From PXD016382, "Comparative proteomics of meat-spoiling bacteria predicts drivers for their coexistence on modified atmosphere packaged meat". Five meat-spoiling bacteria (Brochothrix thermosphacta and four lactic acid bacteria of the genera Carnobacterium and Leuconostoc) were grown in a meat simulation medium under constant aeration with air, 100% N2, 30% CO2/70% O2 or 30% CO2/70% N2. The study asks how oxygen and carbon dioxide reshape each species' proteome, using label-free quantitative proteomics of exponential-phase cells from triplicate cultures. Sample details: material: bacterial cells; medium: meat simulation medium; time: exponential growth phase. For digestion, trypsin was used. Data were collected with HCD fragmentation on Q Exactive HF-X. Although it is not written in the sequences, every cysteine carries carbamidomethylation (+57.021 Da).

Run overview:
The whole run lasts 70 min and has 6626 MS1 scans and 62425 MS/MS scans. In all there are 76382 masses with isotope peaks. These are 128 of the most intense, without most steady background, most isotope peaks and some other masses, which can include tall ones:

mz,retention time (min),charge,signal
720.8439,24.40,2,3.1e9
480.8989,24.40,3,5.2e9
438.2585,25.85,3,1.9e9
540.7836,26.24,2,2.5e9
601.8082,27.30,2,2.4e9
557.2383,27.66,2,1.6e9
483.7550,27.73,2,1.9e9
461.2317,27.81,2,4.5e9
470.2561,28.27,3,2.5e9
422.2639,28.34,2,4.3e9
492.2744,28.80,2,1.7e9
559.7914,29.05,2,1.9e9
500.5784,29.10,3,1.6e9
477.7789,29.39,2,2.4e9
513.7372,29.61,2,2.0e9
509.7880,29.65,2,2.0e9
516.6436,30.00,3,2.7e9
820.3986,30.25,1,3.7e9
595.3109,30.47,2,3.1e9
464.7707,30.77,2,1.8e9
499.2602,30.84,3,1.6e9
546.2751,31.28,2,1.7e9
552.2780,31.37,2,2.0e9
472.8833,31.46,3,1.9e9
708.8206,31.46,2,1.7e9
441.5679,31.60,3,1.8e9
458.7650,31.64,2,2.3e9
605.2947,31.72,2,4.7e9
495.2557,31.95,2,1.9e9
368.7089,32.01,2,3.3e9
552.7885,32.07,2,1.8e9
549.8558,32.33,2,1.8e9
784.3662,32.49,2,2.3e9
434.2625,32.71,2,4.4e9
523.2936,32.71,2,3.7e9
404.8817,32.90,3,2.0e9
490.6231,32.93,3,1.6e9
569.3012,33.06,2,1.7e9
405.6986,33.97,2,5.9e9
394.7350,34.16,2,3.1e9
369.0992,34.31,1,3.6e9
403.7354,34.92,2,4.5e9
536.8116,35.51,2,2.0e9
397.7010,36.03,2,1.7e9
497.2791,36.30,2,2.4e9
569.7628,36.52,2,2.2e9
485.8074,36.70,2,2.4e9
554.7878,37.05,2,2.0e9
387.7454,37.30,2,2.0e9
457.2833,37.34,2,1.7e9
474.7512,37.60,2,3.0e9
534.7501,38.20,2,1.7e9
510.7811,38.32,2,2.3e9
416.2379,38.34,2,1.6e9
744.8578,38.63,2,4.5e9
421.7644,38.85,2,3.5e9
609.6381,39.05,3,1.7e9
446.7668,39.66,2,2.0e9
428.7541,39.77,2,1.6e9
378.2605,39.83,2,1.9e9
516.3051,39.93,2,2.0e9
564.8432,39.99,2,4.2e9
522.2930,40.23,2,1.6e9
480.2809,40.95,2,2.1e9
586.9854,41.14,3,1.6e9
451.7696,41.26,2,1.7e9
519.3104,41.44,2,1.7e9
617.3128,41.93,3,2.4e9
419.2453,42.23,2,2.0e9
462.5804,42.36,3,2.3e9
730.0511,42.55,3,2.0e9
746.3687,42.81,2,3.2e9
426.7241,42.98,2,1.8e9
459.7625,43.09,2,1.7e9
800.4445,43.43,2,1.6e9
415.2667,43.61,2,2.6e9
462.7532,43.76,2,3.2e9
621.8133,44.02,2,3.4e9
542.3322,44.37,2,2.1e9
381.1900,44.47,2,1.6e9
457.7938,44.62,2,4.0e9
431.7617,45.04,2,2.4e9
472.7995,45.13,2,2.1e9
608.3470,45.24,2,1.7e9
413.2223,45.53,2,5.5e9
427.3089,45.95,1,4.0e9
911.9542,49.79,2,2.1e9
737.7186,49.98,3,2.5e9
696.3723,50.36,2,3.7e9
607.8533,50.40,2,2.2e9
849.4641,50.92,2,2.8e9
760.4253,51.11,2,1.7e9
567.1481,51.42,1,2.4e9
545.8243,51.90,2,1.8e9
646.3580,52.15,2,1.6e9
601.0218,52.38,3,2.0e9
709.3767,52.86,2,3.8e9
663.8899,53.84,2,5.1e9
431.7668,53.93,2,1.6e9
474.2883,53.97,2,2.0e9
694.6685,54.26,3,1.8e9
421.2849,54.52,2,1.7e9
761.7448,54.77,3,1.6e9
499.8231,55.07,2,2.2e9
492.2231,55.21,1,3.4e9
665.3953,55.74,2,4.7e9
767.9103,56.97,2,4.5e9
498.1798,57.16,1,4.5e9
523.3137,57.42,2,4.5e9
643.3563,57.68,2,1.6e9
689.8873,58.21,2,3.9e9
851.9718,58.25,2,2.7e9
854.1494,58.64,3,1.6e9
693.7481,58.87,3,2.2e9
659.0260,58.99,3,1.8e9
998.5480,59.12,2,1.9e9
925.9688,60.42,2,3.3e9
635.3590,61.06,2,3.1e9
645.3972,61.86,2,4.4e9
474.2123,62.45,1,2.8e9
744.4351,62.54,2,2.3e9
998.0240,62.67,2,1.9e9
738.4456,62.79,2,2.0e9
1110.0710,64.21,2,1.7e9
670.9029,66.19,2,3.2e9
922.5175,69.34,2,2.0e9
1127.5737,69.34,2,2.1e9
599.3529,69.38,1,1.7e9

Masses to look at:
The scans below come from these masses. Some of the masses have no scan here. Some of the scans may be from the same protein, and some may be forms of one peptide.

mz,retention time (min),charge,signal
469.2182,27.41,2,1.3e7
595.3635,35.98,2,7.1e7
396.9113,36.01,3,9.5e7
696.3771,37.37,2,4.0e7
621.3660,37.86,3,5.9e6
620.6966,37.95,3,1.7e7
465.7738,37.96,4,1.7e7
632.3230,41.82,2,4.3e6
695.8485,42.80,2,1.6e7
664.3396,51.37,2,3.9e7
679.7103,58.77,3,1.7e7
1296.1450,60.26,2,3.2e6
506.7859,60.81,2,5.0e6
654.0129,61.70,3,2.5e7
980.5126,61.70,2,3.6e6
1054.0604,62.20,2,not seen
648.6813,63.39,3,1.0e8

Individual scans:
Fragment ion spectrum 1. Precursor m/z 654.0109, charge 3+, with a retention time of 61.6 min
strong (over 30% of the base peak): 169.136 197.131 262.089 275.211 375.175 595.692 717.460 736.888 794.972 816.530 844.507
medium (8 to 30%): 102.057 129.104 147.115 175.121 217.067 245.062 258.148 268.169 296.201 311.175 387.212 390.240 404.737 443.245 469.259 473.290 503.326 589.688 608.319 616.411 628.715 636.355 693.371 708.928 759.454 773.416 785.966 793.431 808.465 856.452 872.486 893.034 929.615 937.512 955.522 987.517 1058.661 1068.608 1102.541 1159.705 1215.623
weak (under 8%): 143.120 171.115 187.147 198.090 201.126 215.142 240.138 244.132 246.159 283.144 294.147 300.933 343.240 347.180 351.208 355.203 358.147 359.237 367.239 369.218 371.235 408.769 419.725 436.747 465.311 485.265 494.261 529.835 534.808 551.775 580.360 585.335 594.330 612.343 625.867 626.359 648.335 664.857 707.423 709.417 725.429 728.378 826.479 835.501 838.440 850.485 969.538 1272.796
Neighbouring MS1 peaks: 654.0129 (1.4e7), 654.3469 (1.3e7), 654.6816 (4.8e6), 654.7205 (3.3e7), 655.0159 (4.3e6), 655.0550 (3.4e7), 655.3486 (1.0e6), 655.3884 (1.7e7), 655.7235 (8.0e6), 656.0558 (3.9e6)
Peak annotations: y1 (175.121); y2 (246.159); y4 (473.290); y5 (636.355); y6 (773.416); y6^2+ (387.212); y7 (872.486); y7^2+ (436.747); y8 (987.517); y8^2+ (494.261); y9 (1102.541); y9^2+ (551.775); y10 (1215.623); y10^2+ (608.319); y11^2+ (664.857); y12^2+ (693.371); y13^2+ (736.888); y14^2+ (793.431); b2 (262.089); b3 (375.175); b2-CH4SO (198.090); b2-NH3 (245.062); b3-CH4SO (311.175); b3-NH3 (358.147); b7-NH3 (728.378); a3 (347.180); prec-NH3^3+ (648.335); int. LSG-H2O (240.138); int. LSG (258.148); int. LLSG (371.235)
Assignment: M(+15.99)NLLSGLLDDVHYNIAR
How sure: very strong, 99%
Runners-up: n/a

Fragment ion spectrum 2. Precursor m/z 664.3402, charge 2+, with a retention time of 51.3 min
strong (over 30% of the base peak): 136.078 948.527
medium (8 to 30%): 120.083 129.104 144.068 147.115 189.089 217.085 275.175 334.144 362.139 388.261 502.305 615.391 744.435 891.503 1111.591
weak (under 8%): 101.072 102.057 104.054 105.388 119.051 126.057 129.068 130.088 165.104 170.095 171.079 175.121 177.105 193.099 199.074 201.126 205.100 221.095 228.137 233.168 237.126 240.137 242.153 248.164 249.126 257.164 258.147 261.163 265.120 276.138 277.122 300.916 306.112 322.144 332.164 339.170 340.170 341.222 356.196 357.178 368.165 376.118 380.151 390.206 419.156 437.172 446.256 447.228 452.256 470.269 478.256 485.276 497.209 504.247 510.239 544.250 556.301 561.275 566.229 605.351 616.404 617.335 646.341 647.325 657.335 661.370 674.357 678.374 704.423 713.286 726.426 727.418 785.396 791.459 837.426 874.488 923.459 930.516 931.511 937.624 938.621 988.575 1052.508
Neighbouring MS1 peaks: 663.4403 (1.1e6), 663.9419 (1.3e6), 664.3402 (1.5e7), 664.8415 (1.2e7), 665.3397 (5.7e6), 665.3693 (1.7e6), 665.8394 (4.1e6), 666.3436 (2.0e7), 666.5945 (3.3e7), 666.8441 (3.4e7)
Peak annotations: y1 (147.115); y2 (275.175); y3 (388.261); y4 (502.305); y5 (615.391); y6 (744.435); y7 (891.503); y7^2+ (446.256); y8 (948.527); y9 (1111.591); y9^2+ (556.301); b2 (217.085); b3 (380.151); b4 (437.172); b6 (713.286); y1-H2O (129.104); y1-NH3 (130.088); y2-H2O (257.164); y2-NH3 (258.147); y4-NH3 (485.276); y6-H2O (726.426); y8-H2O (930.516); b2-H2O (199.074); b3-H2O (362.139); b5-H2O (566.229); a2 (189.089); int. GF-CO (177.105); int. YG-CO (193.099); int. GF (205.100); int. YG (221.095); int. IN (228.137); int. TY-CO (237.126); int. LQ (242.153); int. FE-CO (249.126); int. TY (265.120); int. FE (277.122); int. TYG (322.144); int. GFE (334.144); int. EIN-H2O (339.170); int. INL (341.222); int. NLQ (356.196); int. EIN (357.178); int. YGF (368.165); int. FEI (390.206); int. GFEI (447.228); int. EINL (470.269); int. YGFE (497.209); Imm-Q (101.072); Imm-E (102.057); Imm-F (120.083); Imm-Y (136.078)
Assignment: DTYGFEINLQK
How sure: very strong, 99%
Runners-up: n/a

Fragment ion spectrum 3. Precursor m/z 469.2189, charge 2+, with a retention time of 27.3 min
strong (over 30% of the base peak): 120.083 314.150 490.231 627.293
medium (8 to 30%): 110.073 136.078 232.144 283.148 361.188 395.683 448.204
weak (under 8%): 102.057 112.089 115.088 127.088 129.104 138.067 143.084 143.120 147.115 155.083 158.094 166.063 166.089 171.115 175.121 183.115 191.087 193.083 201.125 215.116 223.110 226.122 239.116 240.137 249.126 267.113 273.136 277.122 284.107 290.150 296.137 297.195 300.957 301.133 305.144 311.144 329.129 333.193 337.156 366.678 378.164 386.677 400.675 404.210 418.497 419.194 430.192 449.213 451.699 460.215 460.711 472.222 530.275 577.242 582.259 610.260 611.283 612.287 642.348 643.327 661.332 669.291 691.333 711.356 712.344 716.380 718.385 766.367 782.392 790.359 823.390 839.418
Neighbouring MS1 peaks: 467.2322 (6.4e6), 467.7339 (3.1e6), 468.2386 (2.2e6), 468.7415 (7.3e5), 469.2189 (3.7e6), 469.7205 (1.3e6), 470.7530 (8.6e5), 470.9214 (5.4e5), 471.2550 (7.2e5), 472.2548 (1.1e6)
Peak annotations: y1 (175.121); y2 (232.144); y3 (361.188); y4 (490.231); y5 (627.293); y5^2+ (314.150); y6 (790.359); y6^2+ (395.683); b2 (311.144); b3 (448.204); b4 (577.242); y1-NH3 (158.094); y2-NH3 (215.116); y4-H2O (472.222); y5-NH3 (610.260); y5-H2O^2+ (305.144); y6-H2O^2+ (386.677); b3-H2O (430.192); a2 (283.148); prec-H2O^2+ (460.215); int. HE-CO (239.116); int. HE (267.113); int. YH-CO (273.136); int. YH (301.133); Imm-E (102.057); Imm-H (110.073); Imm-R-NH3 (112.089); Imm-F (120.083); Imm-Y (136.078)
Assignment: FYHEEGR
How sure: very strong, 99%
Runners-up: n/a

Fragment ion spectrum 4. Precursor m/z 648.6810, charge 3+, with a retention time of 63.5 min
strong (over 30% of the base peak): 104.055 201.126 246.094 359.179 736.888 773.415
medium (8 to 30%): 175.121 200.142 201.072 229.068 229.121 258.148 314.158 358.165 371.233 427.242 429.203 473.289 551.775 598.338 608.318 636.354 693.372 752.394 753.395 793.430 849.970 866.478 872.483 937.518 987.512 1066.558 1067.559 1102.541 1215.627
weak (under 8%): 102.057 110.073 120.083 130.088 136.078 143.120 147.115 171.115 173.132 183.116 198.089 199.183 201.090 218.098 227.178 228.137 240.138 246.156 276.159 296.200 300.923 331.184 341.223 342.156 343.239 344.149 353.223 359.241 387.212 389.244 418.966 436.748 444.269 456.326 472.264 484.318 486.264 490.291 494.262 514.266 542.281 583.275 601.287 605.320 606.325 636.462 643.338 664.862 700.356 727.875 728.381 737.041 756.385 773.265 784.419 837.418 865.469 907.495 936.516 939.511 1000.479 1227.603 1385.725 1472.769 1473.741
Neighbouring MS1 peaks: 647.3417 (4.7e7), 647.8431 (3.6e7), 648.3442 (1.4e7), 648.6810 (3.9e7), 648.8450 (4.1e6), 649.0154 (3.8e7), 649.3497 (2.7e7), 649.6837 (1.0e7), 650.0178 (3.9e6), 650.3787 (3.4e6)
Relative to scan 1, the neutral mass is about 15.99 Da lighter. The peaks in common include that scan's y9, y9^2+, y10, y10^2+, y11^2+, y12^2+, y13^2+ and y14^2+. Moved by the same mass: scan 1's b2 to 246.094, b3 to 359.179.
Peak annotations: y1 (175.121); y2 (246.156); y3 (359.241); y4 (473.289); y5 (636.354); y6 (773.415); y6^2+ (387.212); y7 (872.483); y7^2+ (436.748); y8 (987.512); y8^2+ (494.262); y9 (1102.541); y9^2+ (551.775); y10 (1215.627); y10^2+ (608.318); y11^2+ (664.862); y12 (1385.725); y12^2+ (693.372); y13 (1472.769); y13^2+ (736.888); y14^2+ (793.430); y15^2+ (849.970); b2 (246.094); b3 (359.179); b4 (472.264); y6-NH3 (756.385); y13-NH3^2+ (728.381); y14-H2O^2+ (784.419); b2-NH3 (229.068); b3-NH3 (342.156); b9-H2O (939.511); a2 (218.098); a3 (331.184); a4 (444.269); int. GL-CO (143.120); int. GL (171.115); int. LS-CO (173.132); int. LS-H2O (183.116); int. LL-CO (199.183); int. NL-CO (200.142); int. LS (201.126); int. LL (227.178); int. NL (228.137); int. LD (229.121); int. LSG-H2O (240.138); int. LSG (258.148); int. NLL (341.223); int. LDD (344.149); int. LLSG (371.233); Imm-M (104.055); Imm-H (110.073); Imm-Y (136.078)
Assignment: MNLLSGLLDDVHYNIAR
How sure: very strong, 99%
Runners-up: n/a

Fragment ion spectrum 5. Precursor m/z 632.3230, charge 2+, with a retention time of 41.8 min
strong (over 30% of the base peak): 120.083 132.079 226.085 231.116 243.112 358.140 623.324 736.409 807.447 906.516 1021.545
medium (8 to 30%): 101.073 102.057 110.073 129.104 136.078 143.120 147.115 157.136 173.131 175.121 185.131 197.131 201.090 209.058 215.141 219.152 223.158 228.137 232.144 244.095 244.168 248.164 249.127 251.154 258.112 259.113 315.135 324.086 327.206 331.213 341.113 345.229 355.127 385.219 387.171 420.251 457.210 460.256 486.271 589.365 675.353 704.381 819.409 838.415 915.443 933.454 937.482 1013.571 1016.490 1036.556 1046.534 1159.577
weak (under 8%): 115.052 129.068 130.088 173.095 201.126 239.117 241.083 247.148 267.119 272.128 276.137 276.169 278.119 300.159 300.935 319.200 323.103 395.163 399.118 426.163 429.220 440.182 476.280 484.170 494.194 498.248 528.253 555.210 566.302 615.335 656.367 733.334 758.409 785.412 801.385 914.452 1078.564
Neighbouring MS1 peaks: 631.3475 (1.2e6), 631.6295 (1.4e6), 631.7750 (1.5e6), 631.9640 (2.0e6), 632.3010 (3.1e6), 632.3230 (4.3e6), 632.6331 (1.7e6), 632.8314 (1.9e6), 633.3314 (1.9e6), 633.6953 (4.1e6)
Peak annotations: y1 (175.121); y2 (232.144); y3 (331.213); y4 (460.256); y5 (623.324); y6 (736.409); y7 (807.447); y8 (906.516); y9 (1021.545); b2 (243.112); b3 (358.140); b4 (457.210); b5 (528.253); y10-H2O^2+ (566.302); b2-NH3 (226.085); b3-NH3 (341.113); b4-NH3 (440.182); Imm-Q (101.073); Imm-E (102.057); Imm-Y (136.078)
Assignment: NQDVALYEVGR
How sure: strong, 90%
Runners-up: n/a

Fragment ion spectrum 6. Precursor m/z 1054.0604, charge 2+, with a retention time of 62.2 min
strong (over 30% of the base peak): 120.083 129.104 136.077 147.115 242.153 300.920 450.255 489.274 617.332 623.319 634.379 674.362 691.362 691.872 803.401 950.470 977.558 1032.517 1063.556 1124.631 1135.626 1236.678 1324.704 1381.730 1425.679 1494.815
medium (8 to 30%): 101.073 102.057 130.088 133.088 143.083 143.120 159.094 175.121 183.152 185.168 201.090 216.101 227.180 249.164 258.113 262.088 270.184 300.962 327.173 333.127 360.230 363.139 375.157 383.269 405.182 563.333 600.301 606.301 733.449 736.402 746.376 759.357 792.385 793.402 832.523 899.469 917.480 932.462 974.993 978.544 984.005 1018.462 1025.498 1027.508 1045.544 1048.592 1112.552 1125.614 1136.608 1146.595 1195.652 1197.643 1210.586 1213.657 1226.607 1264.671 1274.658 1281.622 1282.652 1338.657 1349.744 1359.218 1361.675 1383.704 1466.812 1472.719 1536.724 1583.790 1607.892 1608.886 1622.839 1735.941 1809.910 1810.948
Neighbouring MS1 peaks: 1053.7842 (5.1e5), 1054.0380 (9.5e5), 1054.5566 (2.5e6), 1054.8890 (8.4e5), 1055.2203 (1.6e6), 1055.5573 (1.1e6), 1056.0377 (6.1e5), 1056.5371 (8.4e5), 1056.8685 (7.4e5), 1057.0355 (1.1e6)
Peak annotations: y1 (175.121); y3 (450.255); y4 (563.333); y5 (634.379); y6 (733.449); y7 (832.523); y9 (1048.592); y10 (1135.626); y11 (1236.678); y12 (1349.744); y15 (1622.839); y16 (1735.941); b12 (1146.595); y5-NH3 (617.332); y15-NH3^2+ (803.401); prec-NH3^2+ (1045.544); Imm-Q (101.073); Imm-E (102.057); Imm-F (120.083)
Assignment: INGSLGTDITSSEVVAIFQR
How sure: strong, 90%
Runners-up: n/a
Looks chimeric with: VGIILASHGEFAEGILQSGAM(+15.99)IFGEQENVK [z=3] - y1 (147.115); b3 (270.184); y3 (360.230); b4 (383.269); y4 (489.274); y6 (746.376); y8 (950.470); b10 (977.558); y9 (1063.556); b11 (1124.631); y10 (1210.586); b13 (1324.704); y12 (1338.657); b14 (1381.730); y13 (1425.679); b15 (1494.815); b16 (1607.892)

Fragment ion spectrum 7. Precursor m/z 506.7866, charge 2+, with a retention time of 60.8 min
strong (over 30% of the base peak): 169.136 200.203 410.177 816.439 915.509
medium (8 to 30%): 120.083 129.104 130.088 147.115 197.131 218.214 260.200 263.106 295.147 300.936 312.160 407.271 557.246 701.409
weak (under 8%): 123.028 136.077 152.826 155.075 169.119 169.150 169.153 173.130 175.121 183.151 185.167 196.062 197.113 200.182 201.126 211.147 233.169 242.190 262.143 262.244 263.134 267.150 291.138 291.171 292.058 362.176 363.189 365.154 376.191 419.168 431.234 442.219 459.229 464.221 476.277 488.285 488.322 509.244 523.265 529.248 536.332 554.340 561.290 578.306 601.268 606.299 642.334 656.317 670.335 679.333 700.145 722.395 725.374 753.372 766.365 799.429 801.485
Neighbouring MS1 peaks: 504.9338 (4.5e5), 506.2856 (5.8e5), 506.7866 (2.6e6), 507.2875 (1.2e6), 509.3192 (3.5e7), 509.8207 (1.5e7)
Peak annotations: y1 (147.115); y2 (260.200); y3 (407.271); y4 (554.340); y5 (701.409); y6 (816.439); y7 (915.509); b2 (197.131); b3 (312.160); b4 (459.229); b5 (606.299); b6 (753.372); y1-H2O (129.104); y1-NH3 (130.088); y2-H2O (242.190); y4-H2O (536.332); a2 (169.136); a4 (431.234); a5 (578.306); a6 (725.374); int. DF (263.106); int. FF-CO (267.150); int. FF (295.147); int. VDF (362.176); int. DFF (410.177); int. FFF (442.219); int. VDFF (509.244); int. DFFF (557.246); Imm-F (120.083)
Assignment: PVDFFFLK
How sure: very strong, 99%
Runners-up: n/a

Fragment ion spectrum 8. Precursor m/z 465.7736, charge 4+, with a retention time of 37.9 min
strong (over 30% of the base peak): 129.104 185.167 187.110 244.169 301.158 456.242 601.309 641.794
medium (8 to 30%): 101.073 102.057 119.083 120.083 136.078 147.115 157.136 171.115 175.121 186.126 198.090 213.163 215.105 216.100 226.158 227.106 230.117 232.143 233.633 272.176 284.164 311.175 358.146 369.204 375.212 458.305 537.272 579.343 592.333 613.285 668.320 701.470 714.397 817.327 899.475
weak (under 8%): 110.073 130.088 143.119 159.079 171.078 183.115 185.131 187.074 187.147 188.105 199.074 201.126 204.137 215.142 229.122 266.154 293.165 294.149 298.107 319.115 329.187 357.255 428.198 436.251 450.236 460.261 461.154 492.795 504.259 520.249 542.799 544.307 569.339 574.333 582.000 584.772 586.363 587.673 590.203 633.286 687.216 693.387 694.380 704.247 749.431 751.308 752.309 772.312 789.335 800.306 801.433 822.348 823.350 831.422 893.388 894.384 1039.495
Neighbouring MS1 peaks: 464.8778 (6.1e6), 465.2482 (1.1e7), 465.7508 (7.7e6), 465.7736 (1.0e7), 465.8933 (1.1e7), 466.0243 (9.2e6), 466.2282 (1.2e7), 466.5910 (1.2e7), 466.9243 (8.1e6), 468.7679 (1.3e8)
Peak annotations: y1 (147.115); y2 (244.169); y3 (357.255); y4 (458.305); y5 (586.363); y6 (749.431); y15^3+ (587.673); b2 (213.163); y1-H2O (129.104); y1-NH3 (130.088); y2-H2O (226.158); y5-NH3 (569.339); a2 (185.167); Imm-Q (101.073); Imm-E (102.057); Imm-Y (136.078)
Assignment: VLDSEKKPTIYQTIPK
How sure: very strong, 99%
Runners-up: n/a
Looks chimeric with: QSIPEMPK [z=2] - b2 (216.100); b3 (329.187); y3 (375.212); y4 (504.259); y5 (601.309); y6 (714.397); y7 (801.433)

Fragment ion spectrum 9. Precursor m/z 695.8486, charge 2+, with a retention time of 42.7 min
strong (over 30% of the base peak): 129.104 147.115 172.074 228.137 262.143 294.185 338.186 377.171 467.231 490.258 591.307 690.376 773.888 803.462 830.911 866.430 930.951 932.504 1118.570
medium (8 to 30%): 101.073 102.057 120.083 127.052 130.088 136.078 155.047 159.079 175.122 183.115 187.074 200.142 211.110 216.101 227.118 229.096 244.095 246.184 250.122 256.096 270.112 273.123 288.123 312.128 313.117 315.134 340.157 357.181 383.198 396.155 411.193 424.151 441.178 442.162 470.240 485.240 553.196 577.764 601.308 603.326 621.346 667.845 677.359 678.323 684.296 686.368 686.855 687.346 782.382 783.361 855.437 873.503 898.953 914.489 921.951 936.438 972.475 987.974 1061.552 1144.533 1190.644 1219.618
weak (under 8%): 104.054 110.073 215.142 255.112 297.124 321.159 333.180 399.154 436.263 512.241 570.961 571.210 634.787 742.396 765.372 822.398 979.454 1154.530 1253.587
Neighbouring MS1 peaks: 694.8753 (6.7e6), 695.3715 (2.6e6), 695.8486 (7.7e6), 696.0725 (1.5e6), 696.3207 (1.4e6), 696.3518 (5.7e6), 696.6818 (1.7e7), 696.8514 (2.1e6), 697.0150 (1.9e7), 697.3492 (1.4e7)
Peak annotations: y1 (147.115); y2 (262.143); y3 (377.171); y4 (490.258); y5 (591.307); y6 (690.376); y7 (803.462); y8 (932.504); y9 (1061.552); y10 (1118.570); y11 (1219.618); b2 (172.074); b3 (273.123); y1-H2O (129.104); y1-NH3 (130.088); y8-H2O (914.489); y11-H2O^2+ (601.308); b2-NH3 (155.047); b3-H2O (255.112); b3-NH3 (256.096); b4-NH3 (313.117); b5-H2O (441.178); b5-NH3 (442.162); b6-NH3 (571.210); b7-NH3 (684.296); b8-H2O (782.382); b8-NH3 (783.361); int. TGE-H2O (270.112); int. TGE (288.123); Imm-E (102.057)
Assignment: GNTGEELVTLDDK
How sure: very strong, 99%
Runners-up: n/a

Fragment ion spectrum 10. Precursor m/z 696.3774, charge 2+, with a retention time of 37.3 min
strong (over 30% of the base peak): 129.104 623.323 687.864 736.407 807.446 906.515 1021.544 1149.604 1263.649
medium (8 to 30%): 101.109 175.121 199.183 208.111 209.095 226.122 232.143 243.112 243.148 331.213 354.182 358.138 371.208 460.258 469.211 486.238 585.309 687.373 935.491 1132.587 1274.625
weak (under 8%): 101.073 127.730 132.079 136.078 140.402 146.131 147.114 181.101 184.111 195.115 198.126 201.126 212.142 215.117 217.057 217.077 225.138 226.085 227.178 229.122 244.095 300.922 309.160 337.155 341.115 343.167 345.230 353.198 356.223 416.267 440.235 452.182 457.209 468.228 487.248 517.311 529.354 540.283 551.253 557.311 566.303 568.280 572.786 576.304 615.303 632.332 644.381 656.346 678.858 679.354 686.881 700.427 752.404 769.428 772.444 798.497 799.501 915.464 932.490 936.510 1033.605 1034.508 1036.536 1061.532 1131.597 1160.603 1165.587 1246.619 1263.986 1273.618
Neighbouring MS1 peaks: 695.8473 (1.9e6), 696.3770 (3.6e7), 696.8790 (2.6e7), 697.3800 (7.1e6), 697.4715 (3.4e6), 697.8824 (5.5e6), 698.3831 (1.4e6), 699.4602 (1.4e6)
Compared with scan 5, the neutral mass is about 128.11 Da heavier. Shared peaks include scan 5's y2, y3, y4, y5, y6, y7, y8 and y9. Shifted by that mass: scan 5's b3 to 486.238 (b4 here), b4 to 585.309 (b5 here), b5 to 656.346 (b6 here).
Peak annotations: y1 (175.121); y2 (232.143); y3 (331.213); y4 (460.258); y5 (623.323); y6 (736.407); y7 (807.446); y8 (906.515); y9 (1021.544); y10 (1149.604); y11 (1263.649); y11^2+ (632.332); b2 (243.148); b3 (371.208); b4 (486.238); b5 (585.309); b6 (656.346); b7 (769.428); b8 (932.490); b9 (1061.532); b10 (1160.603); y2-NH3 (215.117); y10-H2O (1131.597); y10-NH3 (1132.587); y10-H2O^2+ (566.303); y11-NH3 (1246.619); b2-H2O (225.138); b2-NH3 (226.122); b3-H2O (353.198); b3-NH3 (354.182); b4-H2O (468.228); b4-NH3 (469.211); b5-NH3 (568.280); b7-NH3 (752.404); b8-NH3 (915.464); a1 (101.109); a5 (557.311); prec-H2O^2+ (687.373); prec-NH3^2+ (687.864); int. NQ (243.112); int. QD (244.095); int. QDV (343.167); int. NQD (358.138); int. NQDV (457.209); Imm-Q (101.073); Imm-Y (136.078)
Assignment: KNQDVALYEVGR
How sure: very strong, 99%
Runners-up: n/a
Looks chimeric with: VEQDM(+15.99)QDIAGLR [z=2] - b2 (229.122); y3 (345.230); y4 (416.267); y5 (529.354); y6 (644.381); y7 (772.444); y9 (1034.508)

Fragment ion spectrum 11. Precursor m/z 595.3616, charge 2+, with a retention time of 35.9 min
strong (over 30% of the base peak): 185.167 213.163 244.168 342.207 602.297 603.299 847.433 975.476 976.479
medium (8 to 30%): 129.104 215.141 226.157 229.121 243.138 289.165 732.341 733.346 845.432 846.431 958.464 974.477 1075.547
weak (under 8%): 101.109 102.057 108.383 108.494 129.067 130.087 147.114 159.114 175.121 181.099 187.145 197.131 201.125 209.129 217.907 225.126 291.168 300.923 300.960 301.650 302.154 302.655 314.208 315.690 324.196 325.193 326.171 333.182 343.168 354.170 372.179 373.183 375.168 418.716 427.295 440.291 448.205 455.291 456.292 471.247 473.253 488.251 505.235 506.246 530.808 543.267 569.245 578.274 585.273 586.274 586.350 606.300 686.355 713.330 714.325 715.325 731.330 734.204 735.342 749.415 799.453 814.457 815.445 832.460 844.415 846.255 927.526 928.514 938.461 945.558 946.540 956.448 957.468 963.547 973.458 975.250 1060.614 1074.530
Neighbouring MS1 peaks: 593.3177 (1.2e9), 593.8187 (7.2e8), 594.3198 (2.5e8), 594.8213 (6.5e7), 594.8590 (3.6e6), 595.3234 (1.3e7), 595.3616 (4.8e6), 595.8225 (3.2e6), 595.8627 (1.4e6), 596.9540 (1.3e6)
Peak annotations: y1 (147.114); y2 (244.168); y5 (586.350); y6 (749.415); y8 (963.547); y9 (1060.614); y9^2+ (530.808); b2 (226.157); b4 (440.291); b7 (832.460); b8 (945.558); y1-H2O (129.104); y1-NH3 (130.087); y8-NH3 (946.540); b2-NH3 (209.129); b7-H2O (814.457); b7-NH3 (815.445); b8-H2O (927.526); b8-NH3 (928.514); a1 (101.109)
Assignment: KPTIYQTIPK via the M+1 peak
How sure: moderate, 80%
Runners-up: n/a

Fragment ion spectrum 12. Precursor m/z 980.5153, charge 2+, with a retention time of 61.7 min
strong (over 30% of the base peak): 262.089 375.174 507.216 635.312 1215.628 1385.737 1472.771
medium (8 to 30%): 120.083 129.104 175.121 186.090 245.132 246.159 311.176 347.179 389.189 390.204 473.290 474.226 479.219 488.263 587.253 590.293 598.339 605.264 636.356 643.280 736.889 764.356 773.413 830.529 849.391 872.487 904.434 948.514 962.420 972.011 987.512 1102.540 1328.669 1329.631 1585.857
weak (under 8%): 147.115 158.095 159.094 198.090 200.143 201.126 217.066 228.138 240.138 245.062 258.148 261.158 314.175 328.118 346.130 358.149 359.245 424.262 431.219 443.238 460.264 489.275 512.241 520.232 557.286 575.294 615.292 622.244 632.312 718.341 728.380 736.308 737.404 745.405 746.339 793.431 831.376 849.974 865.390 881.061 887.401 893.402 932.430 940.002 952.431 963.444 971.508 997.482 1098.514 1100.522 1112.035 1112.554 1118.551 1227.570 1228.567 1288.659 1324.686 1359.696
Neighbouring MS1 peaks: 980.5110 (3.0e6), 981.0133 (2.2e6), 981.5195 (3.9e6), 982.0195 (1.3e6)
The same neutral mass as scan 1, in a different charge state and at about the same time. Recurring here: that scan's y5, y6, y7, y8, y9, y10, y13^2+ and y14^2+.
Peak annotations: y1 (175.121); y2 (246.159); y3 (359.245); y4 (473.290); y5 (636.356); y6 (773.413); y7 (872.487); y8 (987.512); y9 (1102.540); y10 (1215.628); y12 (1385.737); y13 (1472.771); y13^2+ (736.889); y14 (1585.857); y14^2+ (793.431); y15^2+ (849.974); b2 (262.089); b3 (375.174); b4 (488.263); b5 (575.294); b6 (632.312); b7 (745.405); b12 (1324.686); y1-NH3 (158.095); b2-CH4SO (198.090); b2-NH3 (245.062); b3-CH4SO (311.176); b3-NH3 (358.149); b4-CH4SO (424.262); b5-H2O (557.286); b6-NH3 (615.292); b7-NH3 (728.380); a3 (347.179); a4 (460.264); prec-CH4SO^2+ (948.514); prec-H2O^2+ (971.508); int. NL-CO (200.143); int. LS (201.126); int. NL (228.138); int. LSG-H2O (240.138); int. LSG (258.148); prec-H2O^2+ 13C (972.011)
Assignment: M(+15.99)NLLSGLLDDVHYNIAR
How sure: very strong, 99%
Runners-up: n/a

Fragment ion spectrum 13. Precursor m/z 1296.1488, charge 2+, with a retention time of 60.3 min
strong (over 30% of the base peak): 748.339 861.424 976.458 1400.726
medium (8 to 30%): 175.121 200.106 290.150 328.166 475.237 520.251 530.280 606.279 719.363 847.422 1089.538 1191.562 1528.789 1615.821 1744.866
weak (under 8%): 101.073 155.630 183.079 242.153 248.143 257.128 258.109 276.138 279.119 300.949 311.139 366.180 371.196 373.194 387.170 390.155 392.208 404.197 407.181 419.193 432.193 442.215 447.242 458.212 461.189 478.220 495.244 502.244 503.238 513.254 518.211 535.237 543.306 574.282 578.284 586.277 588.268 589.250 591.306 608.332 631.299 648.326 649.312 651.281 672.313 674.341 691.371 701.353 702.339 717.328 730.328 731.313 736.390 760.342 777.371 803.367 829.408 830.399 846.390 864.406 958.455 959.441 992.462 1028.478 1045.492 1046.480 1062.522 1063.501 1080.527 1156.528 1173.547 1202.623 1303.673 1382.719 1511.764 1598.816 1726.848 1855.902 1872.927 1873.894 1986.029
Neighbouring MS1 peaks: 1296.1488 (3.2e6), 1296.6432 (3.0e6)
Peak annotations: y1 (175.121); y2 (290.150); y3 (419.193); y5 (651.281); y6 (748.339); y7 (861.424); y9 (1089.538); y10 (1202.623); y11 (1303.673); y12 (1400.726); y13 (1528.789); y15 (1744.866); y16 (1872.927); b2 (200.106); b3 (328.166); b4 (475.237); b5 (606.279); b6 (719.363); b7 (847.422); b9 (1063.501); b10 (1191.562); b14 (1615.821); y6-H2O (730.328); y6-NH3 (731.313); y12-H2O (1382.719); y13-NH3 (1511.764); y15-H2O (1726.848); y16-NH3 (1855.902); b2-NH3 (183.079); b3-NH3 (311.139); b4-NH3 (458.212); b5-H2O (588.268); b5-NH3 (589.250); b6-H2O (701.353); b6-NH3 (702.339); b7-H2O (829.408); b7-NH3 (830.399); b8-H2O (958.455); b8-NH3 (959.441); b9-H2O (1045.492); b9-NH3 (1046.480); b10-H2O (1173.547); b14-NH3 (1598.816); a4 (447.242); a5 (578.284); a6 (691.371); int. LQ (242.153); int. QF-CO (248.143); int. QQ (257.128); int. QF (276.138); int. FM (279.119); int. LQE (371.196); int. MLQ (373.194); int. FML (392.208); int. QQF (404.197); int. QFM (407.181); int. QQFM (535.237); Imm-Q (101.073)
Assignment: AQQFMLQESQPTLLDLPMTEDR
How sure: very strong, 99%
Runners-up: n/a

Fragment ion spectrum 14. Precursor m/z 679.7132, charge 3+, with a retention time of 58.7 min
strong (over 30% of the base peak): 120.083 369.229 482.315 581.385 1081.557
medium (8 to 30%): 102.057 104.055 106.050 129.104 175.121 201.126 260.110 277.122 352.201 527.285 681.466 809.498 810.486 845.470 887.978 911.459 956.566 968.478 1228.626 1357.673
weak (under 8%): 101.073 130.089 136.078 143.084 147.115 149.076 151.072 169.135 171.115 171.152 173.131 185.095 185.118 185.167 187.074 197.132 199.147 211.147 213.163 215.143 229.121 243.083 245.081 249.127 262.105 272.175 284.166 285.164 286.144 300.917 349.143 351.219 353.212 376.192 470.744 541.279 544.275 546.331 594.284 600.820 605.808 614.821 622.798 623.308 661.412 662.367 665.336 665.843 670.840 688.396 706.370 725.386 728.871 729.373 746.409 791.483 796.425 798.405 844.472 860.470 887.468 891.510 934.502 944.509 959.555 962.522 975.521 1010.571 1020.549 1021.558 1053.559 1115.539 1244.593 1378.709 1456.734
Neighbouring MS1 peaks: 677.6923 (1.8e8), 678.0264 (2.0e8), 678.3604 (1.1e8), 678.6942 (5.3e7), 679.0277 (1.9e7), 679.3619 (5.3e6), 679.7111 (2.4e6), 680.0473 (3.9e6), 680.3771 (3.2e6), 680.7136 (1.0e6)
Peak annotations: y1 (175.121); y2 (272.175); y3 (369.229); y3^2+ (185.118); y4 (482.315); y5 (581.385); y7 (809.498); y8 (956.566); y16^2+ (860.470); y18^2+ (962.522); b2 (171.115); b7 (725.386); b8 (796.425); b9 (911.459); b10 (968.478); b11 (1081.557); b11^2+ (541.279); b12 (1228.626); b12^2+ (614.821); b13 (1357.673); b14 (1456.734); b14^2+ (728.871); y3-H2O (351.219); y3-NH3 (352.201); y7-H2O (791.483); b12-H2O^2+ (605.808); a11 (1053.559); int. VV-CO (171.152); int. VI-CO (185.167); int. AD (187.074); int. VV (199.147); int. EV-CO (201.126); int. IP (211.147); int. VI (213.163); int. EV (229.121); int. FE-CO (249.127); int. FE (277.122); int. DGL (286.144); int. FEV (376.192); Imm-E (102.057); Imm-F (120.083); b14^2+ 13C (729.373)
Assignment: LGFGVNHADGLFEVVIPPR
How sure: very strong, 99%
Runners-up: n/a

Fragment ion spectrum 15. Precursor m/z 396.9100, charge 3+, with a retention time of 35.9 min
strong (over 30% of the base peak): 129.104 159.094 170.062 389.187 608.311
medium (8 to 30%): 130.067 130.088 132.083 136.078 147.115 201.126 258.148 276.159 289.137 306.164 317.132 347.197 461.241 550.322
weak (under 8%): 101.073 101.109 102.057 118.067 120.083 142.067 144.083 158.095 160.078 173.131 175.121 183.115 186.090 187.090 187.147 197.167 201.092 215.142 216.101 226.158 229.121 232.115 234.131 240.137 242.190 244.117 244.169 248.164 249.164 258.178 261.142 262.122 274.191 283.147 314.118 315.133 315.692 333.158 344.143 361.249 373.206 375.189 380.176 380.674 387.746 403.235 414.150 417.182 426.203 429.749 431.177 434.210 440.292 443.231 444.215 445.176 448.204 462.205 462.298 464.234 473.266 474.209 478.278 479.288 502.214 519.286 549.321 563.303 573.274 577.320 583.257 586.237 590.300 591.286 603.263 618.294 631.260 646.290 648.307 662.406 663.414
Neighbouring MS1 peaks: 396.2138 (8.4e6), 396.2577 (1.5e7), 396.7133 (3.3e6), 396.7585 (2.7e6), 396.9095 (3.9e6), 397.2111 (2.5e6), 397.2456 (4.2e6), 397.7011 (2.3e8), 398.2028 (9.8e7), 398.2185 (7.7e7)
Peak annotations: y1 (147.115); y2 (244.169); b2 (226.158); b4 (440.292); y1-H2O (129.104); y1-NH3 (130.088); a1 (101.109); Imm-Q (101.073); Imm-Y (136.078)
Assignment: KPTIYQTIPK
How sure: strong, 85%
Runners-up: n/a

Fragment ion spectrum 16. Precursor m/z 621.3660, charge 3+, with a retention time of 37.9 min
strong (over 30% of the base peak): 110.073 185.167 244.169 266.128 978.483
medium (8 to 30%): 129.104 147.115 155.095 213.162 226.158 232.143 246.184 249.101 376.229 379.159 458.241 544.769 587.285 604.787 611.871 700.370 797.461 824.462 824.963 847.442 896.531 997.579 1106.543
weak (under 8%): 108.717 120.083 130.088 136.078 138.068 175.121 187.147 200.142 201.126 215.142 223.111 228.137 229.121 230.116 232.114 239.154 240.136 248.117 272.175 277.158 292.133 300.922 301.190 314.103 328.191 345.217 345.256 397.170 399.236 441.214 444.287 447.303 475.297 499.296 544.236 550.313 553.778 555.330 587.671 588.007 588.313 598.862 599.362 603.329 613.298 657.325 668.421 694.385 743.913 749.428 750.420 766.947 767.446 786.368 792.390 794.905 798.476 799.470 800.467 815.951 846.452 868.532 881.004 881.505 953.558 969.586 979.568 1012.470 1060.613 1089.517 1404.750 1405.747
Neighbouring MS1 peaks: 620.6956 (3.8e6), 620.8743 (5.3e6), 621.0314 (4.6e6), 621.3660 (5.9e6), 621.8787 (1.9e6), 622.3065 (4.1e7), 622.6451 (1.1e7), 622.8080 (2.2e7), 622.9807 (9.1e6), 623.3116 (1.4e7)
Peak annotations: y1 (147.115); y2 (244.169); y6 (749.428); y9 (1060.613); y13^2+ (766.947); y14^2+ (824.462); y15^2+ (881.004); y15^3+ (587.671); b2 (213.162); b3 (328.191); b7 (800.467); y1-H2O (129.104); y1-NH3 (130.088); y2-H2O (226.158); y14-NH3^2+ (815.951); a2 (185.167); Imm-Y (136.078); y15^3+ 13C (588.007); y13^2+ 13C (767.446); y14^2+ 13C (824.963); y15^2+ 13C (881.505)
Assignment: VLDSEKKPTIYQTIPK via the M+2 peak
How sure: strong, 85%
Runners-up: n/a

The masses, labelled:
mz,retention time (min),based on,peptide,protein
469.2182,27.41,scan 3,FYHEEGR,pheT
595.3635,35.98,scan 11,KPTIYQTIPK via the M+1 peak (uncertain),"pheT, if the peptide is right"
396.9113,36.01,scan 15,KPTIYQTIPK,pheT
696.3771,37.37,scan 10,KNQDVALYEVGR,pheT
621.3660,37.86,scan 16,VLDSEKKPTIYQTIPK via the M+2 peak,pheT
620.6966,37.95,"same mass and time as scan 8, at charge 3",VLDSEKKPTIYQTIPK,pheT
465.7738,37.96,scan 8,VLDSEKKPTIYQTIPK,pheT
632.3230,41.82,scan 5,NQDVALYEVGR,pheT
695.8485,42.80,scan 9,GNTGEELVTLDDK,pheT
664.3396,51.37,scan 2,DTYGFEINLQK,pheT
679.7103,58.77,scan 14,LGFGVNHADGLFEVVIPPR,pheT
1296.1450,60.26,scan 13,AQQFMLQESQPTLLDLPMTEDR,pheT
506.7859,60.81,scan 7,PVDFFFLK,pheT
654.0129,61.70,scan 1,M(+15.99)NLLSGLLDDVHYNIAR,pheT
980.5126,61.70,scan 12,M(+15.99)NLLSGLLDDVHYNIAR,pheT
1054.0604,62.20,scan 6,INGSLGTDITSSEVVAIFQR,pheT
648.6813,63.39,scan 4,MNLLSGLLDDVHYNIAR,pheT

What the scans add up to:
- Scans 1, 2, 3, 4, 5, 6, 7, 8, 9, 10, 12, 13, 14, 15 and 16: 12 peptides of Phenylalanine--tRNA ligase beta subunit (pheT, A0AAW9K3W0). These scans cover residues 291-303, 422-460, 530-551, 556-584, 586-592, 620-627 and 687-713 of its 805 residues. Scan 11 may belong here too.